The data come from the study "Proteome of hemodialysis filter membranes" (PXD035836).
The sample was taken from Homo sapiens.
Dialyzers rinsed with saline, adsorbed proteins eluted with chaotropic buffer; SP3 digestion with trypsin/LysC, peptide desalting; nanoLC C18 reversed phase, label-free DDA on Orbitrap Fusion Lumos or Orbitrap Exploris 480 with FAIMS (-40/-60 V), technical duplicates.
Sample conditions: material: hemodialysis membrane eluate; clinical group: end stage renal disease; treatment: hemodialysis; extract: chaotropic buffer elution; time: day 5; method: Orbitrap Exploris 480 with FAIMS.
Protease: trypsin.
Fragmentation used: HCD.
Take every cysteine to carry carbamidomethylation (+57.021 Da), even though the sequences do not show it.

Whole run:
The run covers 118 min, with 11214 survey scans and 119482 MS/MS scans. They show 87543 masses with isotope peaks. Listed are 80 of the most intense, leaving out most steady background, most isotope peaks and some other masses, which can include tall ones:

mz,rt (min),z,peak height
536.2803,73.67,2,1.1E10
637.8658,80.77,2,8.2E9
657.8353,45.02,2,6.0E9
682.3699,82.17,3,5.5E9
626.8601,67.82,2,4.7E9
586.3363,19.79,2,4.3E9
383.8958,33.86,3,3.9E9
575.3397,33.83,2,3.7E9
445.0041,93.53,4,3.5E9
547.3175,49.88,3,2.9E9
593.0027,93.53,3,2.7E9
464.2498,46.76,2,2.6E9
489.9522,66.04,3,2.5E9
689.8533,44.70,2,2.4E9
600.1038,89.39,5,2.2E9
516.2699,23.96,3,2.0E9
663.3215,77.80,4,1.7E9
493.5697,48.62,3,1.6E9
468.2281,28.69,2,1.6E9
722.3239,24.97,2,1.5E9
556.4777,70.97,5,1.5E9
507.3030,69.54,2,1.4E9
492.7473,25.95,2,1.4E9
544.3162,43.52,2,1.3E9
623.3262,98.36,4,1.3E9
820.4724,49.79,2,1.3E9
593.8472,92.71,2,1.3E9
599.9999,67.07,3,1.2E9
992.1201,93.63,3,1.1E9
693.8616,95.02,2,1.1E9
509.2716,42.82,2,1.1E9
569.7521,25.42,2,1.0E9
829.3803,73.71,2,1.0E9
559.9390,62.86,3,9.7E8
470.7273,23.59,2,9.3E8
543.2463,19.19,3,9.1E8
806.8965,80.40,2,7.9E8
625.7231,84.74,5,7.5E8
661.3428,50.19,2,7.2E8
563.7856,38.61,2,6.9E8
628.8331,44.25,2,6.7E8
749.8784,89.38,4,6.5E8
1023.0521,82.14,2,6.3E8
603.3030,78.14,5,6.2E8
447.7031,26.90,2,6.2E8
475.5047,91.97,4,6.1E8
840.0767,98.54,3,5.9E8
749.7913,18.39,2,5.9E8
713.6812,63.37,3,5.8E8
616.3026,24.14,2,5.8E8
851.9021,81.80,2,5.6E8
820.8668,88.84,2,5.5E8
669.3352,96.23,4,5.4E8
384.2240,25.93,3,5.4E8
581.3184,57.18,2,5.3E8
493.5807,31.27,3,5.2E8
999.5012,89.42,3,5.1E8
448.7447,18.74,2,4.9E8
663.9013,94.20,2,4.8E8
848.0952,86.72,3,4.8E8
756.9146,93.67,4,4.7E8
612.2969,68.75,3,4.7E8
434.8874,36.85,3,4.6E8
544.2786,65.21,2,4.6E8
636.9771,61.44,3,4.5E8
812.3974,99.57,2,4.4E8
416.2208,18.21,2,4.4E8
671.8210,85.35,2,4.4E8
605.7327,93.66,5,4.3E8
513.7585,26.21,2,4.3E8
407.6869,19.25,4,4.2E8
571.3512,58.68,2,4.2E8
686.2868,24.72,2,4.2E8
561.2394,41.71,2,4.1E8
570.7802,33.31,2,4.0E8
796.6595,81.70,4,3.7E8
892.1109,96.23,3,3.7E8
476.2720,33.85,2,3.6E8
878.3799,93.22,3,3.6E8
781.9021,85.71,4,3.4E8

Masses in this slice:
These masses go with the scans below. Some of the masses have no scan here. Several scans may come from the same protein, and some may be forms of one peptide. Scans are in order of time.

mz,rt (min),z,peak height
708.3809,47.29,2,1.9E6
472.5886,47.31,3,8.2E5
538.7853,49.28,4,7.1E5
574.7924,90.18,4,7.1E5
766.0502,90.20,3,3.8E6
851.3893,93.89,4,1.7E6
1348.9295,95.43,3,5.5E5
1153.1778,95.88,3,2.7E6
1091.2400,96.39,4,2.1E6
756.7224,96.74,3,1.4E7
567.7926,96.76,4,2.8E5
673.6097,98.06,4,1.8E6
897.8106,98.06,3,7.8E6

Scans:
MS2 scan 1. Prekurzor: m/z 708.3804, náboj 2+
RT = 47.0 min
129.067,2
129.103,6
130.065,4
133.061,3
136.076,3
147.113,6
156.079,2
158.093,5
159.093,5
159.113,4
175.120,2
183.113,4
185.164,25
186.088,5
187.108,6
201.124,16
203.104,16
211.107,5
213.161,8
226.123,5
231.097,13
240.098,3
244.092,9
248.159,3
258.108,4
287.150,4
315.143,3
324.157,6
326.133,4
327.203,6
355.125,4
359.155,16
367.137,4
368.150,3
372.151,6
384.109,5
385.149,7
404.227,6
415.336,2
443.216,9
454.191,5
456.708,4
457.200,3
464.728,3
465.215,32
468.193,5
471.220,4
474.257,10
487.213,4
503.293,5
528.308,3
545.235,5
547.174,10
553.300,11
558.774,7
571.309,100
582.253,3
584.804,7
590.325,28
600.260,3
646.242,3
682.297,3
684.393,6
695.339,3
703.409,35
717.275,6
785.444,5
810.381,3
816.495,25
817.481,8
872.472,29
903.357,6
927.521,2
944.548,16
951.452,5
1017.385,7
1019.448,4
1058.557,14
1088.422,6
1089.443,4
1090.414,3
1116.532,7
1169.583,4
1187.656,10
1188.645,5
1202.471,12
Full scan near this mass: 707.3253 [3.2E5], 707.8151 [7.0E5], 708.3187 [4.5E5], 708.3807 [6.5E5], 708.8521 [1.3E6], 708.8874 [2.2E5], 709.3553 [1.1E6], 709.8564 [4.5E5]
Candidates, best first:
- EVDQQLLSVQTR (almost certain)
Protein: Tubulin beta-1 chain (TUBB1, Q9H4B7)
Fragment annotation: [(158.09, "y1-NH3"), (175.12, "y1"), (201.12, "a2"), (211.11, "b2-H2O"), (326.13, "b3-H2O"), (372.15, "internal DQQ"), (404.23, "y3"), (454.19, "b4-H2O"), (471.22, "internal VDQQ"), (503.29, "y4"), (582.25, "b5-H2O"), (590.33, "y5"), (600.26, "b5"), (695.34, "b6-H2O"), (703.41, "y6"), (816.50, "y7"), (927.52, "y8-NH3"), (944.55, "y8")]
Another precursor seems to contribute: TEQWSTLPPETK, 2+, precursor 708.86. Ions: y1 147.11, b2 231.10, y2 248.16, b3 359.16, y4 474.26, b4 545.24, y5 571.31, y6 684.39, y7 785.44, y8 872.47, y9 1058.56

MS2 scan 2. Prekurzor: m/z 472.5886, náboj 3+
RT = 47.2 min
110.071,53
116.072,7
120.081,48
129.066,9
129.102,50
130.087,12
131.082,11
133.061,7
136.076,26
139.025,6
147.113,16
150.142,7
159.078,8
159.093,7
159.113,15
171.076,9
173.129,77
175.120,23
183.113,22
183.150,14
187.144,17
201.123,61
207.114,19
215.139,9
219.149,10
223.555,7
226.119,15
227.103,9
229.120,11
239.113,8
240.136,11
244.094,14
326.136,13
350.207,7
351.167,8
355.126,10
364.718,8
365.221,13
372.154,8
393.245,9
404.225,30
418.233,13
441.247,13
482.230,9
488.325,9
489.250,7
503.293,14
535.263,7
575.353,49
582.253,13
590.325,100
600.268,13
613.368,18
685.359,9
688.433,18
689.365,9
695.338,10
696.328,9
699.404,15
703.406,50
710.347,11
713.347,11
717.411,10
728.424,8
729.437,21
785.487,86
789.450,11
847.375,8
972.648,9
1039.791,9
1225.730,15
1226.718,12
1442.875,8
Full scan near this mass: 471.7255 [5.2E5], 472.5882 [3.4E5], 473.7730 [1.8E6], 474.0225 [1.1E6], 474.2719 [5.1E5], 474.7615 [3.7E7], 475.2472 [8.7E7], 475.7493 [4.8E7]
Same neutral mass as scan 1, in a different charge state and at about the same time. Shared peaks include scan 1's b5, y1, y3, y4, y5 and y6.
Candidates, best first:
- EVDQQLLSVQTR (almost certain)
Protein: Tubulin beta-1 chain (TUBB1, Q9H4B7)
Fragment annotation: [(175.12, "y1"), (201.12, "a2"), (229.12, "b2"), (326.14, "b3-H2O"), (372.15, "internal DQQ"), (404.23, "y3"), (503.29, "y4"), (582.25, "b5-H2O"), (590.33, "y5"), (600.27, "b5"), (695.34, "b6-H2O"), (696.33, "b6-NH3"), (703.41, "y6"), (713.35, "b6")]

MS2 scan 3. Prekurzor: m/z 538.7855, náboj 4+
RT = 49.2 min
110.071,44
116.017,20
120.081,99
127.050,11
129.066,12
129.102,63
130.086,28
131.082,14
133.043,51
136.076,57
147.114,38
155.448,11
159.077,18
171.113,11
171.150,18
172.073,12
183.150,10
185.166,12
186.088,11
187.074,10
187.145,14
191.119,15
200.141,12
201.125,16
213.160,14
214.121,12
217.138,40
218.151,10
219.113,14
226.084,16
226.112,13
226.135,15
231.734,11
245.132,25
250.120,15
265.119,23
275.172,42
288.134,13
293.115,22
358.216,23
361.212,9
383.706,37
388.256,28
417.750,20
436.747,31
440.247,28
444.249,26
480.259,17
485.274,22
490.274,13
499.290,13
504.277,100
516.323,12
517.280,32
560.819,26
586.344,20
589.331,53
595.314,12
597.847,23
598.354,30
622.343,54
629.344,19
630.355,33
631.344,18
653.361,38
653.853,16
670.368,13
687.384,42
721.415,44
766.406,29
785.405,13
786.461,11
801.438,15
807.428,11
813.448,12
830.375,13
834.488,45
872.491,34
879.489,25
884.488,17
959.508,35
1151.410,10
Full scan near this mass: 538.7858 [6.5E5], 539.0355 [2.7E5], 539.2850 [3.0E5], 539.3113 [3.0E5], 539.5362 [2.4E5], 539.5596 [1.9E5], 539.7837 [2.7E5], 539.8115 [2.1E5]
Candidates, best first:
- MREIVHIQIGQCGNQIGAK (almost certain)
Protein: Tubulin beta-1 chain (TUBB1, Q9H4B7)
Fragment annotation: [(110.07, "H immonium"), (129.10, "y1-H2O"), (130.09, "y1-NH3"), (133.04, "C(cam) immonium"), (147.11, "y1"), (200.14, "y2-H2O"), (201.13, "y2-NH3"), (218.15, "y2"), (275.17, "y3"), (383.71, "b6++"), (388.26, "y4"), (440.25, "b7++"), (499.29, "y5-NH3"), (504.28, "b8++"), (560.82, "b9++"), (589.33, "b10++"), (629.34, "b5"), (630.36, "y6"), (653.36, "b11++"), (687.38, "y7"), (766.41, "b6"), (830.38, "y8-NH3"), (879.49, "b7")]

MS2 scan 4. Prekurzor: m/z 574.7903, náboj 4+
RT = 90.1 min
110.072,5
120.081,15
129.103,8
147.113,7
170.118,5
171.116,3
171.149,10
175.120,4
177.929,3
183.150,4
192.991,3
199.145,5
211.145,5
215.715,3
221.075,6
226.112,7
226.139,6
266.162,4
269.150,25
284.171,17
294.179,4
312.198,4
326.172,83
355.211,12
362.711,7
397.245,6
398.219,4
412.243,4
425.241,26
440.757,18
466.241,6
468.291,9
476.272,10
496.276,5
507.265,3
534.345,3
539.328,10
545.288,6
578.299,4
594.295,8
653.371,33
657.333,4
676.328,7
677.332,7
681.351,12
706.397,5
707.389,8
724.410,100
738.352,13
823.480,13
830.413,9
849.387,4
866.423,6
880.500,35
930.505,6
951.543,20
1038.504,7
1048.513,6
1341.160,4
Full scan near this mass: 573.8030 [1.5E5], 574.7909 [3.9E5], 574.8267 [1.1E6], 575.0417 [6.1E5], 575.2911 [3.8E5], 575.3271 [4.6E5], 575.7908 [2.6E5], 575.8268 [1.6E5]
Candidates, best first:
- LHFFMPGFAPLTAQGSQQYR (highly likely)
Protein: Tubulin beta-1 chain (TUBB1, Q9H4B7)
Fragment annotation: [(110.07, "H immonium"), (120.08, "F immonium"), (175.12, "y1"), (398.22, "b3"), (466.24, "y3"), (545.29, "b4"), (594.30, "y4"), (676.33, "b5"), (738.35, "y6"), (830.41, "b7"), (849.39, "y7-NH3"), (866.42, "y7"), (1038.50, "y9"), (1048.51, "b9")]

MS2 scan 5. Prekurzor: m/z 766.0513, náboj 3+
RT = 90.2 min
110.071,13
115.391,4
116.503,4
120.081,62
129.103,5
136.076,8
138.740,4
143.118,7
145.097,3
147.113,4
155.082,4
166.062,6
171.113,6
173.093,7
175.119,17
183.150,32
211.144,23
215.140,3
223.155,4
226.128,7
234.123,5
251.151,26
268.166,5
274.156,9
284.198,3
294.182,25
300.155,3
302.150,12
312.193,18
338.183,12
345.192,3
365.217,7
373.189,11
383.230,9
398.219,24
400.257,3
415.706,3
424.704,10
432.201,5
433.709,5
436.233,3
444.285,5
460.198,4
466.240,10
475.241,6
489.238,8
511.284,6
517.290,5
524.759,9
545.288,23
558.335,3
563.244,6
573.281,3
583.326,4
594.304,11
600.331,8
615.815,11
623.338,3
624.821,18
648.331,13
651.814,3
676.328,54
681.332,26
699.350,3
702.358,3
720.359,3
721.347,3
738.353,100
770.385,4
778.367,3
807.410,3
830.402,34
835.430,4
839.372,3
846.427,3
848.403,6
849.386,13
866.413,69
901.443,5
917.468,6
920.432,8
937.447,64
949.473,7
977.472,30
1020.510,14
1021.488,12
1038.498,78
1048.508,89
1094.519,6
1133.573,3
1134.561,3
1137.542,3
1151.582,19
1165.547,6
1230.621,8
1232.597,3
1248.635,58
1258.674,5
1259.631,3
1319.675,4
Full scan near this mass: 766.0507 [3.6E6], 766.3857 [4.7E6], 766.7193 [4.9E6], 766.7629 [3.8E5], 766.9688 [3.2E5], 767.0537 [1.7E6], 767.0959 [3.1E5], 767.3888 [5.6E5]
The same neutral mass as scan 4, at another charge and at about the same time. Shared peaks include that scan's b7, b9, y1, y3, y4, y6, y7 and y9.
Candidates, best first:
- LHFFMPGFAPLTAQGSQQYR (almost certain)
Protein: Tubulin beta-1 chain (TUBB1, Q9H4B7)
Fragment annotation: [(110.07, "H immonium"), (120.08, "F immonium"), (136.08, "Y immonium"), (145.10, "internal TA-CO"), (155.08, "internal PG"), (173.09, "internal TA"), (175.12, "y1"), (183.15, "internal PL-CO"), (211.14, "internal PL"), (215.14, "internal LT"), (223.16, "a2"), (251.15, "b2"), (294.18, "internal PLT-H2O"), (302.15, "internal PGF"), (312.19, "internal PLT"), (338.18, "y2"), (373.19, "internal PGFA"), (383.23, "internal APLT"), (398.22, "b3"), (415.71, "b7++"), (424.70, "y7-H2O++"), (432.20, "internal HFF"), (433.71, "y7++"), (466.24, "y3"), (489.24, "b8++"), (517.29, "a4"), (524.76, "b9++"), (545.29, "b4"), (563.24, "internal HFFM"), (573.28, "b10++"), (583.33, "internal PGFAPL"), (594.30, "y4"), (615.82, "y11-H2O++"), (624.82, "y11++"), (648.33, "a5"), (676.33, "b5"), (681.33, "y5"), (738.35, "y6"), (830.40, "b7"), (848.40, "y7-H2O"), (849.39, "y7-NH3"), (866.41, "y7"), (937.45, "y8"), (949.47, "a8"), (977.47, "b8"), (1020.51, "a9"), (1038.50, "y9"), (1048.51, "b9"), (1133.57, "y10-H2O"), (1134.56, "y10-NH3"), (1151.58, "y10"), (1230.62, "y11-H2O"), (1248.64, "y11"), (1319.68, "y12")]

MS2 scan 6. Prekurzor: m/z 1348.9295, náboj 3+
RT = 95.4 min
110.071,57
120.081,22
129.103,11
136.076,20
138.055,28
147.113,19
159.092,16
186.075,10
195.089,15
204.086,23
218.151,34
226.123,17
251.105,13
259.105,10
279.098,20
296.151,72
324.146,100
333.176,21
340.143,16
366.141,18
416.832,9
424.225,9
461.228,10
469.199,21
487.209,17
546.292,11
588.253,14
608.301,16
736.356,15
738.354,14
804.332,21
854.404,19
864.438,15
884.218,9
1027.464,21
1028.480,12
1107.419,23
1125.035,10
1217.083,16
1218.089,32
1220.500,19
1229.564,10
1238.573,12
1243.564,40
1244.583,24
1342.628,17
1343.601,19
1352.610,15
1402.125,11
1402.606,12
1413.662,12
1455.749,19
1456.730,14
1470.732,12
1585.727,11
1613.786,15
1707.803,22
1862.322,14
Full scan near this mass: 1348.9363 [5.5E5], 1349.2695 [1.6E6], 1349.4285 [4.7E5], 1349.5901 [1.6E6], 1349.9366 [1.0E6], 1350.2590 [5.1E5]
Candidates, best first:
- HWYTSEGMDINEFGEAENNIHDLVSEYQQFQDAK (almost certain)
Protein: Tubulin beta-1 chain (TUBB1, Q9H4B7)
Fragment annotation: [(110.07, "H immonium"), (120.08, "F immonium"), (129.10, "y1-H2O"), (136.08, "Y immonium"), (147.11, "y1"), (159.09, "W immonium"), (218.15, "y2"), (296.15, "a2"), (324.15, "b2"), (333.18, "y3"), (461.23, "y4"), (469.20, "b3-H2O"), (487.21, "b3"), (588.25, "b4"), (608.30, "y5"), (736.36, "y6"), (804.33, "b6"), (854.40, "y14++"), (864.44, "y7"), (1107.42, "b9"), (1125.04, "y19++"), (1220.50, "b10"), (1243.56, "y10"), (1342.63, "y11"), (1707.80, "y14")]

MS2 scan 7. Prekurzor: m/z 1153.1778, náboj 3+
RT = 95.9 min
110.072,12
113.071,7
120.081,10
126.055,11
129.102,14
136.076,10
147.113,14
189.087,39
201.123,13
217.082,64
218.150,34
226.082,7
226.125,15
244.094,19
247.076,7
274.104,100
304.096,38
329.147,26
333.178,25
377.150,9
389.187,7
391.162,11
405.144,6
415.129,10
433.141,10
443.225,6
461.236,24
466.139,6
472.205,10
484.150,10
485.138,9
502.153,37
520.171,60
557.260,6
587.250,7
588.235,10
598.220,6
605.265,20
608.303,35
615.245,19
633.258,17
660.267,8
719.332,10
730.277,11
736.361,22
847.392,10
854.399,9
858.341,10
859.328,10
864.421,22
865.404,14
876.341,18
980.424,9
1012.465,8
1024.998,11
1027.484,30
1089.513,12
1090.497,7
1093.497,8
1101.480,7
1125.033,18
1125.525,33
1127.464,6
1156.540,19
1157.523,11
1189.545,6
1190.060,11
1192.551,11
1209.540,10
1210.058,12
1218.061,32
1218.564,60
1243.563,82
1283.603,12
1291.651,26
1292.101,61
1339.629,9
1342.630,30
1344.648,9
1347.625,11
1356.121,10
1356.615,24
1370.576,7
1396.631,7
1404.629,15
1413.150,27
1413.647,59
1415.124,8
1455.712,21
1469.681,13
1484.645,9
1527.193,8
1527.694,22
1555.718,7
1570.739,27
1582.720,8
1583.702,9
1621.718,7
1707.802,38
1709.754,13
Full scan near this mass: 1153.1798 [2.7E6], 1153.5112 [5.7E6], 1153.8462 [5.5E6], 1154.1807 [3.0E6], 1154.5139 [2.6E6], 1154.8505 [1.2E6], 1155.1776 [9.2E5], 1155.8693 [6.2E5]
Relative to scan 6, this peptide measures about 587.26 Da lighter. Shared peaks include scan 6's y5, y6, y7, y10, y11, y14, y14++ and y19++. Shifted by that mass: scan 6's b6 to 217.08 (b2 here), b9 to 520.17 (b5 here), b10 to 633.26 (b6 here).
Candidates, best first:
- SEGMDINEFGEAENNIHDLVSEYQQFQDAK (almost certain)
Protein: Tubulin beta-1 chain (TUBB1, Q9H4B7)
Fragment annotation: [(110.07, "H immonium"), (120.08, "F immonium"), (129.10, "y1-H2O"), (136.08, "Y immonium"), (147.11, "y1"), (189.09, "a2"), (201.12, "y2-NH3"), (217.08, "b2"), (218.15, "y2"), (226.08, "internal NE-H2O"), (244.09, "internal NE"), (247.08, "internal MD"), (274.10, "b3"), (304.10, "internal GMD"), (333.18, "y3"), (377.15, "a4"), (391.16, "internal NEF"), (405.14, "b4"), (433.14, "internal EGMD"), (443.23, "y4-H2O"), (461.24, "y4"), (472.21, "internal DINE"), (520.17, "b5"), (605.27, "a6"), (608.30, "y5"), (615.25, "b6-H2O"), (633.26, "b6"), (719.33, "y6-NH3"), (730.28, "b7-NH3"), (736.36, "y6"), (847.39, "y7-NH3"), (854.40, "y14++"), (864.42, "y7"), (876.34, "b8"), (1025.00, "y17++"), (1027.48, "y8"), (1089.51, "y18++"), (1125.03, "y19++"), (1125.53, "y19++ 13C"), (1156.54, "y9"), (1189.55, "y20++"), (1209.54, "y21-NH3++"), (1218.06, "y21++"), (1218.56, "y21++ 13C"), (1243.56, "y10"), (1342.63, "y11"), (1356.12, "y23++"), (1356.62, "y23++ 13C"), (1404.63, "y24-NH3++"), (1413.15, "y24++"), (1413.65, "y24++ 13C"), (1455.71, "y12"), (1469.68, "y25++"), (1527.19, "y26++"), (1527.69, "y26++ 13C"), (1570.74, "y13"), (1583.70, "y27-H2O++"), (1707.80, "y14")]

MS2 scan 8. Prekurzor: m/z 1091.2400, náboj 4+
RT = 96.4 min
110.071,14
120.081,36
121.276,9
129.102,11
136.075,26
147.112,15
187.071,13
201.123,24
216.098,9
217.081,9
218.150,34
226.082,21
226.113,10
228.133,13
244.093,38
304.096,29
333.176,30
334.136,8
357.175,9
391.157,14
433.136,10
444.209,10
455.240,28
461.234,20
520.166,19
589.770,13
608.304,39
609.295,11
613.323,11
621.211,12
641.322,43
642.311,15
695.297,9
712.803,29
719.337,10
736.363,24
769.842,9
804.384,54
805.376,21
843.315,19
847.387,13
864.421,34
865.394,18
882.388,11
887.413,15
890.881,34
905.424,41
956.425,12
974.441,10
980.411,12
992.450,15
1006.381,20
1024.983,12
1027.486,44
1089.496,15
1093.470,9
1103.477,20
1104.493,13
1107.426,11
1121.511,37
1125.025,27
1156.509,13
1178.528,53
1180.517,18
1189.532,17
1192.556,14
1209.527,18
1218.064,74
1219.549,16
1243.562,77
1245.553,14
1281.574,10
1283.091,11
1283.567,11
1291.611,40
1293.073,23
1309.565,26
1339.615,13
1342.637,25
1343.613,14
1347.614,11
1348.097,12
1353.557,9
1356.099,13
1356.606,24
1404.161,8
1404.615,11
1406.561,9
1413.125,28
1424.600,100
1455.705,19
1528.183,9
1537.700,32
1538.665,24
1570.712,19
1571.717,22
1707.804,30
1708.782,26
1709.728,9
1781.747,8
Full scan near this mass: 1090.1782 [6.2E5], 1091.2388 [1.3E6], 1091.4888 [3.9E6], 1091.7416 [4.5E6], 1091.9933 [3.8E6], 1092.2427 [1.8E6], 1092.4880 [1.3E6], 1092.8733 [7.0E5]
Relative to scan 6, the neutral mass is about 317.16 Da heavier. Recurring here: scan 6's y4, y5, y6, y7, y10, y11, y14 and y19++. Shifted by that mass: that scan's b2 to 641.32 (b5 here), b3 to 804.38 (b6 here), b4 to 905.42 (b7 here), b6 to 1121.51 (b9 here), b9 to 1424.60 (b12 here).
Candidates, best first:
- AFVHWYTSEGMDINEFGEAENNIHDLVSEYQQFQDAK (almost certain)
Protein: Tubulin beta-1 chain (TUBB1, Q9H4B7)
Fragment annotation: [(110.07, "H immonium"), (120.08, "F immonium"), (129.10, "y1-H2O"), (136.08, "Y immonium"), (147.11, "y1"), (187.07, "internal EG"), (201.12, "y2-NH3"), (216.10, "internal NE-CO"), (217.08, "internal SE"), (218.15, "y2"), (226.08, "internal NE-H2O"), (228.13, "internal IN"), (244.09, "internal NE"), (304.10, "internal GMD"), (333.18, "y3"), (357.18, "internal INE"), (433.14, "internal EGMD"), (444.21, "y4-NH3"), (455.24, "b4"), (461.23, "y4"), (589.77, "b10++"), (608.30, "y5"), (613.32, "a5"), (641.32, "b5"), (712.80, "b12++"), (719.34, "y6-NH3"), (736.36, "y6"), (804.38, "b6"), (847.39, "y7-NH3"), (864.42, "y7"), (882.39, "b15-NH3++"), (887.41, "b7-H2O"), (890.88, "b15++"), (905.42, "b7"), (974.44, "b8-H2O"), (992.45, "b8"), (1024.98, "y17++"), (1027.49, "y8"), (1089.50, "y18++"), (1103.48, "b9-H2O"), (1121.51, "b9"), (1125.03, "y19++"), (1156.51, "y9"), (1178.53, "b10"), (1189.53, "y20++"), (1209.53, "b31+++"), (1218.06, "y21++"), (1243.56, "y10"), (1281.57, "a11"), (1283.09, "y22-NH3++"), (1291.61, "y22++"), (1309.57, "b11"), (1342.64, "y11"), (1347.61, "y23-NH3++"), (1356.10, "y23++"), (1356.61, "y23++ 13C"), (1404.62, "y24-NH3++"), (1406.56, "b12-H2O"), (1413.13, "y24++"), (1424.60, "b12"), (1455.71, "y12"), (1537.70, "b13"), (1570.71, "y13"), (1571.72, "y13 13C"), (1707.80, "y14")]

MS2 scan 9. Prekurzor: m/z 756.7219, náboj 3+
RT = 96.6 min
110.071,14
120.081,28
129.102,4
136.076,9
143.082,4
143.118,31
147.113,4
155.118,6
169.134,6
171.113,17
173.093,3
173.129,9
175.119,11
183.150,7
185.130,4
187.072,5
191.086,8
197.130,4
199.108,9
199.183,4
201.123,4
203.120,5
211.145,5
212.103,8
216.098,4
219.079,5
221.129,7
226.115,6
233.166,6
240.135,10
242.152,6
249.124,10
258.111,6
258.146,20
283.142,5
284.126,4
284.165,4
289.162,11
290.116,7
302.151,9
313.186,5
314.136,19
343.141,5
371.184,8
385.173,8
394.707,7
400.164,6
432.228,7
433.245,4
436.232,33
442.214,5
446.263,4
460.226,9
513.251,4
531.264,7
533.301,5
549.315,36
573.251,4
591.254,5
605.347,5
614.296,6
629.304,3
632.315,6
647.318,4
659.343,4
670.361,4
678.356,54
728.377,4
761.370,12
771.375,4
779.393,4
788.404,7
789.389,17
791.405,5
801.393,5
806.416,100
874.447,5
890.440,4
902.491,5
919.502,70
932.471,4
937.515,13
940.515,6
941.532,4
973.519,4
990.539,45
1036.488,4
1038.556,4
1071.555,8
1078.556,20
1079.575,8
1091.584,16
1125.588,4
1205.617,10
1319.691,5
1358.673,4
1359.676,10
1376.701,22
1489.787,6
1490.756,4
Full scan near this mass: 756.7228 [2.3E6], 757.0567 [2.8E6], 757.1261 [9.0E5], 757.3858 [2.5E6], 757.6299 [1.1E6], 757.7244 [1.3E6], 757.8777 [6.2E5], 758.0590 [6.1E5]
Candidates, best first:
- GLSMAATFIGNNTAIQEIFNR (almost certain)
Protein: Tubulin beta-1 chain (TUBB1, Q9H4B7)
Fragment annotation: [(120.08, "F immonium"), (143.08, "internal AA"), (143.12, "a2"), (171.11, "b2"), (173.09, "internal AT"), (173.13, "internal LS-CO"), (175.12, "y1"), (185.13, "internal AI"), (191.09, "internal SM-CO"), (201.12, "internal LS"), (216.10, "internal NT"), (219.08, "internal SM"), (221.13, "internal TF-CO"), (240.14, "b3-H2O"), (242.15, "internal IQ"), (249.12, "internal TF"), (258.11, "internal QE"), (258.15, "b3"), (289.16, "y2"), (290.12, "internal SMA"), (313.19, "internal AIQ"), (394.71, "y6-H2O++"), (432.23, "a5"), (433.25, "internal ATFI"), (436.23, "y3"), (442.21, "b5-H2O"), (460.23, "b5"), (513.25, "b6-H2O"), (531.26, "b6"), (549.32, "y4"), (614.30, "b7-H2O"), (632.32, "b7"), (678.36, "y5"), (761.37, "b8-H2O"), (788.40, "y6-H2O"), (789.39, "y6-NH3"), (806.42, "y6"), (874.45, "b9-H2O"), (902.49, "y7-NH3"), (919.50, "y7"), (973.52, "y8-NH3"), (990.54, "y8"), (1091.58, "y9"), (1205.62, "y10"), (1319.69, "y11"), (1358.67, "y12-H2O"), (1359.68, "y12-NH3"), (1376.70, "y12"), (1489.79, "y13")]

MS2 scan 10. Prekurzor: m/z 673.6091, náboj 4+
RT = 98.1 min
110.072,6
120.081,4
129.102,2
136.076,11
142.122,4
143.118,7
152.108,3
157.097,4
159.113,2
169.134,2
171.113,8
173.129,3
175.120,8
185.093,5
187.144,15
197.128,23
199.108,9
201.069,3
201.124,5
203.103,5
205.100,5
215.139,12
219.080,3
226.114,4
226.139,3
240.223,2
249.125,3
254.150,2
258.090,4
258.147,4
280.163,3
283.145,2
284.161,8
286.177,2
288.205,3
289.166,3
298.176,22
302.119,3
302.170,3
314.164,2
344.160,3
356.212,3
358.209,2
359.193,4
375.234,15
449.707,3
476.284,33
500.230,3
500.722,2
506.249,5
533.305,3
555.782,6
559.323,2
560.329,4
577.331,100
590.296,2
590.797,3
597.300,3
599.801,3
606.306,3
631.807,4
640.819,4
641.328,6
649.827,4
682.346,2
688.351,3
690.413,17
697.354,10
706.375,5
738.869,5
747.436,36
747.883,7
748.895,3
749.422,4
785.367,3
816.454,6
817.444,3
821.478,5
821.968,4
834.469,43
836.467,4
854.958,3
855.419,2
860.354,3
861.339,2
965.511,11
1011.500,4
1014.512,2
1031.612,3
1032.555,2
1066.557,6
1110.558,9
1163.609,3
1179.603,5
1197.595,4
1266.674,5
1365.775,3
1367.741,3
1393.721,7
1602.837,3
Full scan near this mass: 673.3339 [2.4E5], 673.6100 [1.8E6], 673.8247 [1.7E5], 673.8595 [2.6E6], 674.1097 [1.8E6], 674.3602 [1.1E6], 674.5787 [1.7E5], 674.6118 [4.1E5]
Candidates, best first:
- LTTPTYGDLNHLVSLTMSGITTSLR (almost certain)
Protein: Tubulin beta-1 chain (TUBB1, Q9H4B7)
Fragment annotation: [(110.07, "H immonium"), (136.08, "Y immonium"), (143.12, "internal GI-CO"), (171.11, "internal GI"), (173.13, "internal SL-CO"), (175.12, "y1"), (185.09, "internal TT-H2O"), (187.14, "a2"), (197.13, "b2-H2O"), (199.11, "internal TP"), (201.07, "internal MS-H2O"), (201.12, "internal SL"), (203.10, "internal TT"), (215.14, "b2"), (219.08, "internal MS"), (258.15, "internal SGI"), (280.16, "y5-H2O++"), (284.16, "internal SLT-H2O"), (288.21, "y2"), (289.17, "y5++"), (298.18, "b3-H2O"), (302.17, "internal SLT"), (358.21, "y3-NH3"), (359.19, "internal SGIT"), (375.23, "y3"), (476.28, "y4"), (559.32, "y5-H2O"), (577.33, "y5"), (690.41, "y6"), (747.44, "y7"), (747.88, "b14-H2O++"), (816.45, "y8-H2O"), (817.44, "y8-NH3"), (834.47, "y8"), (854.96, "b16-H2O++"), (965.51, "y9"), (1066.56, "y10"), (1179.60, "y22-H2O++"), (1266.67, "y12")]

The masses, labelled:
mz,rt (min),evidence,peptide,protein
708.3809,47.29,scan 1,EVDQQLLSVQTR,TUBB1
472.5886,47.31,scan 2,EVDQQLLSVQTR,TUBB1
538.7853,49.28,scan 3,MREIVHIQIGQCGNQIGAK,TUBB1
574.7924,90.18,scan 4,LHFFMPGFAPLTAQGSQQYR,TUBB1
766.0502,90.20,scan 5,LHFFMPGFAPLTAQGSQQYR,TUBB1
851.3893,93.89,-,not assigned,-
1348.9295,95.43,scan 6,HWYTSEGMDINEFGEAENNIHDLVSEYQQFQDAK,TUBB1
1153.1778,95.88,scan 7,SEGMDINEFGEAENNIHDLVSEYQQFQDAK,TUBB1
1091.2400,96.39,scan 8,AFVHWYTSEGMDINEFGEAENNIHDLVSEYQQFQDAK,TUBB1
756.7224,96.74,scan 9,GLSMAATFIGNNTAIQEIFNR,TUBB1
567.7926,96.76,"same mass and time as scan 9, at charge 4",GLSMAATFIGNNTAIQEIFNR,TUBB1
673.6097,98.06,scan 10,LTTPTYGDLNHLVSLTMSGITTSLR,TUBB1
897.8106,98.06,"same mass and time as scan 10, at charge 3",LTTPTYGDLNHLVSLTMSGITTSLR,TUBB1

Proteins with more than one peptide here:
- Scans 1, 2, 3, 4, 5, 6, 7, 8, 9 and 10: 8 peptides of Tubulin beta-1 chain (TUBB1, Q9H4B7). These scans cover residues 1-19, 217-241, 263-282, 325-336, 360-380 and 393-429 of its 451 residues.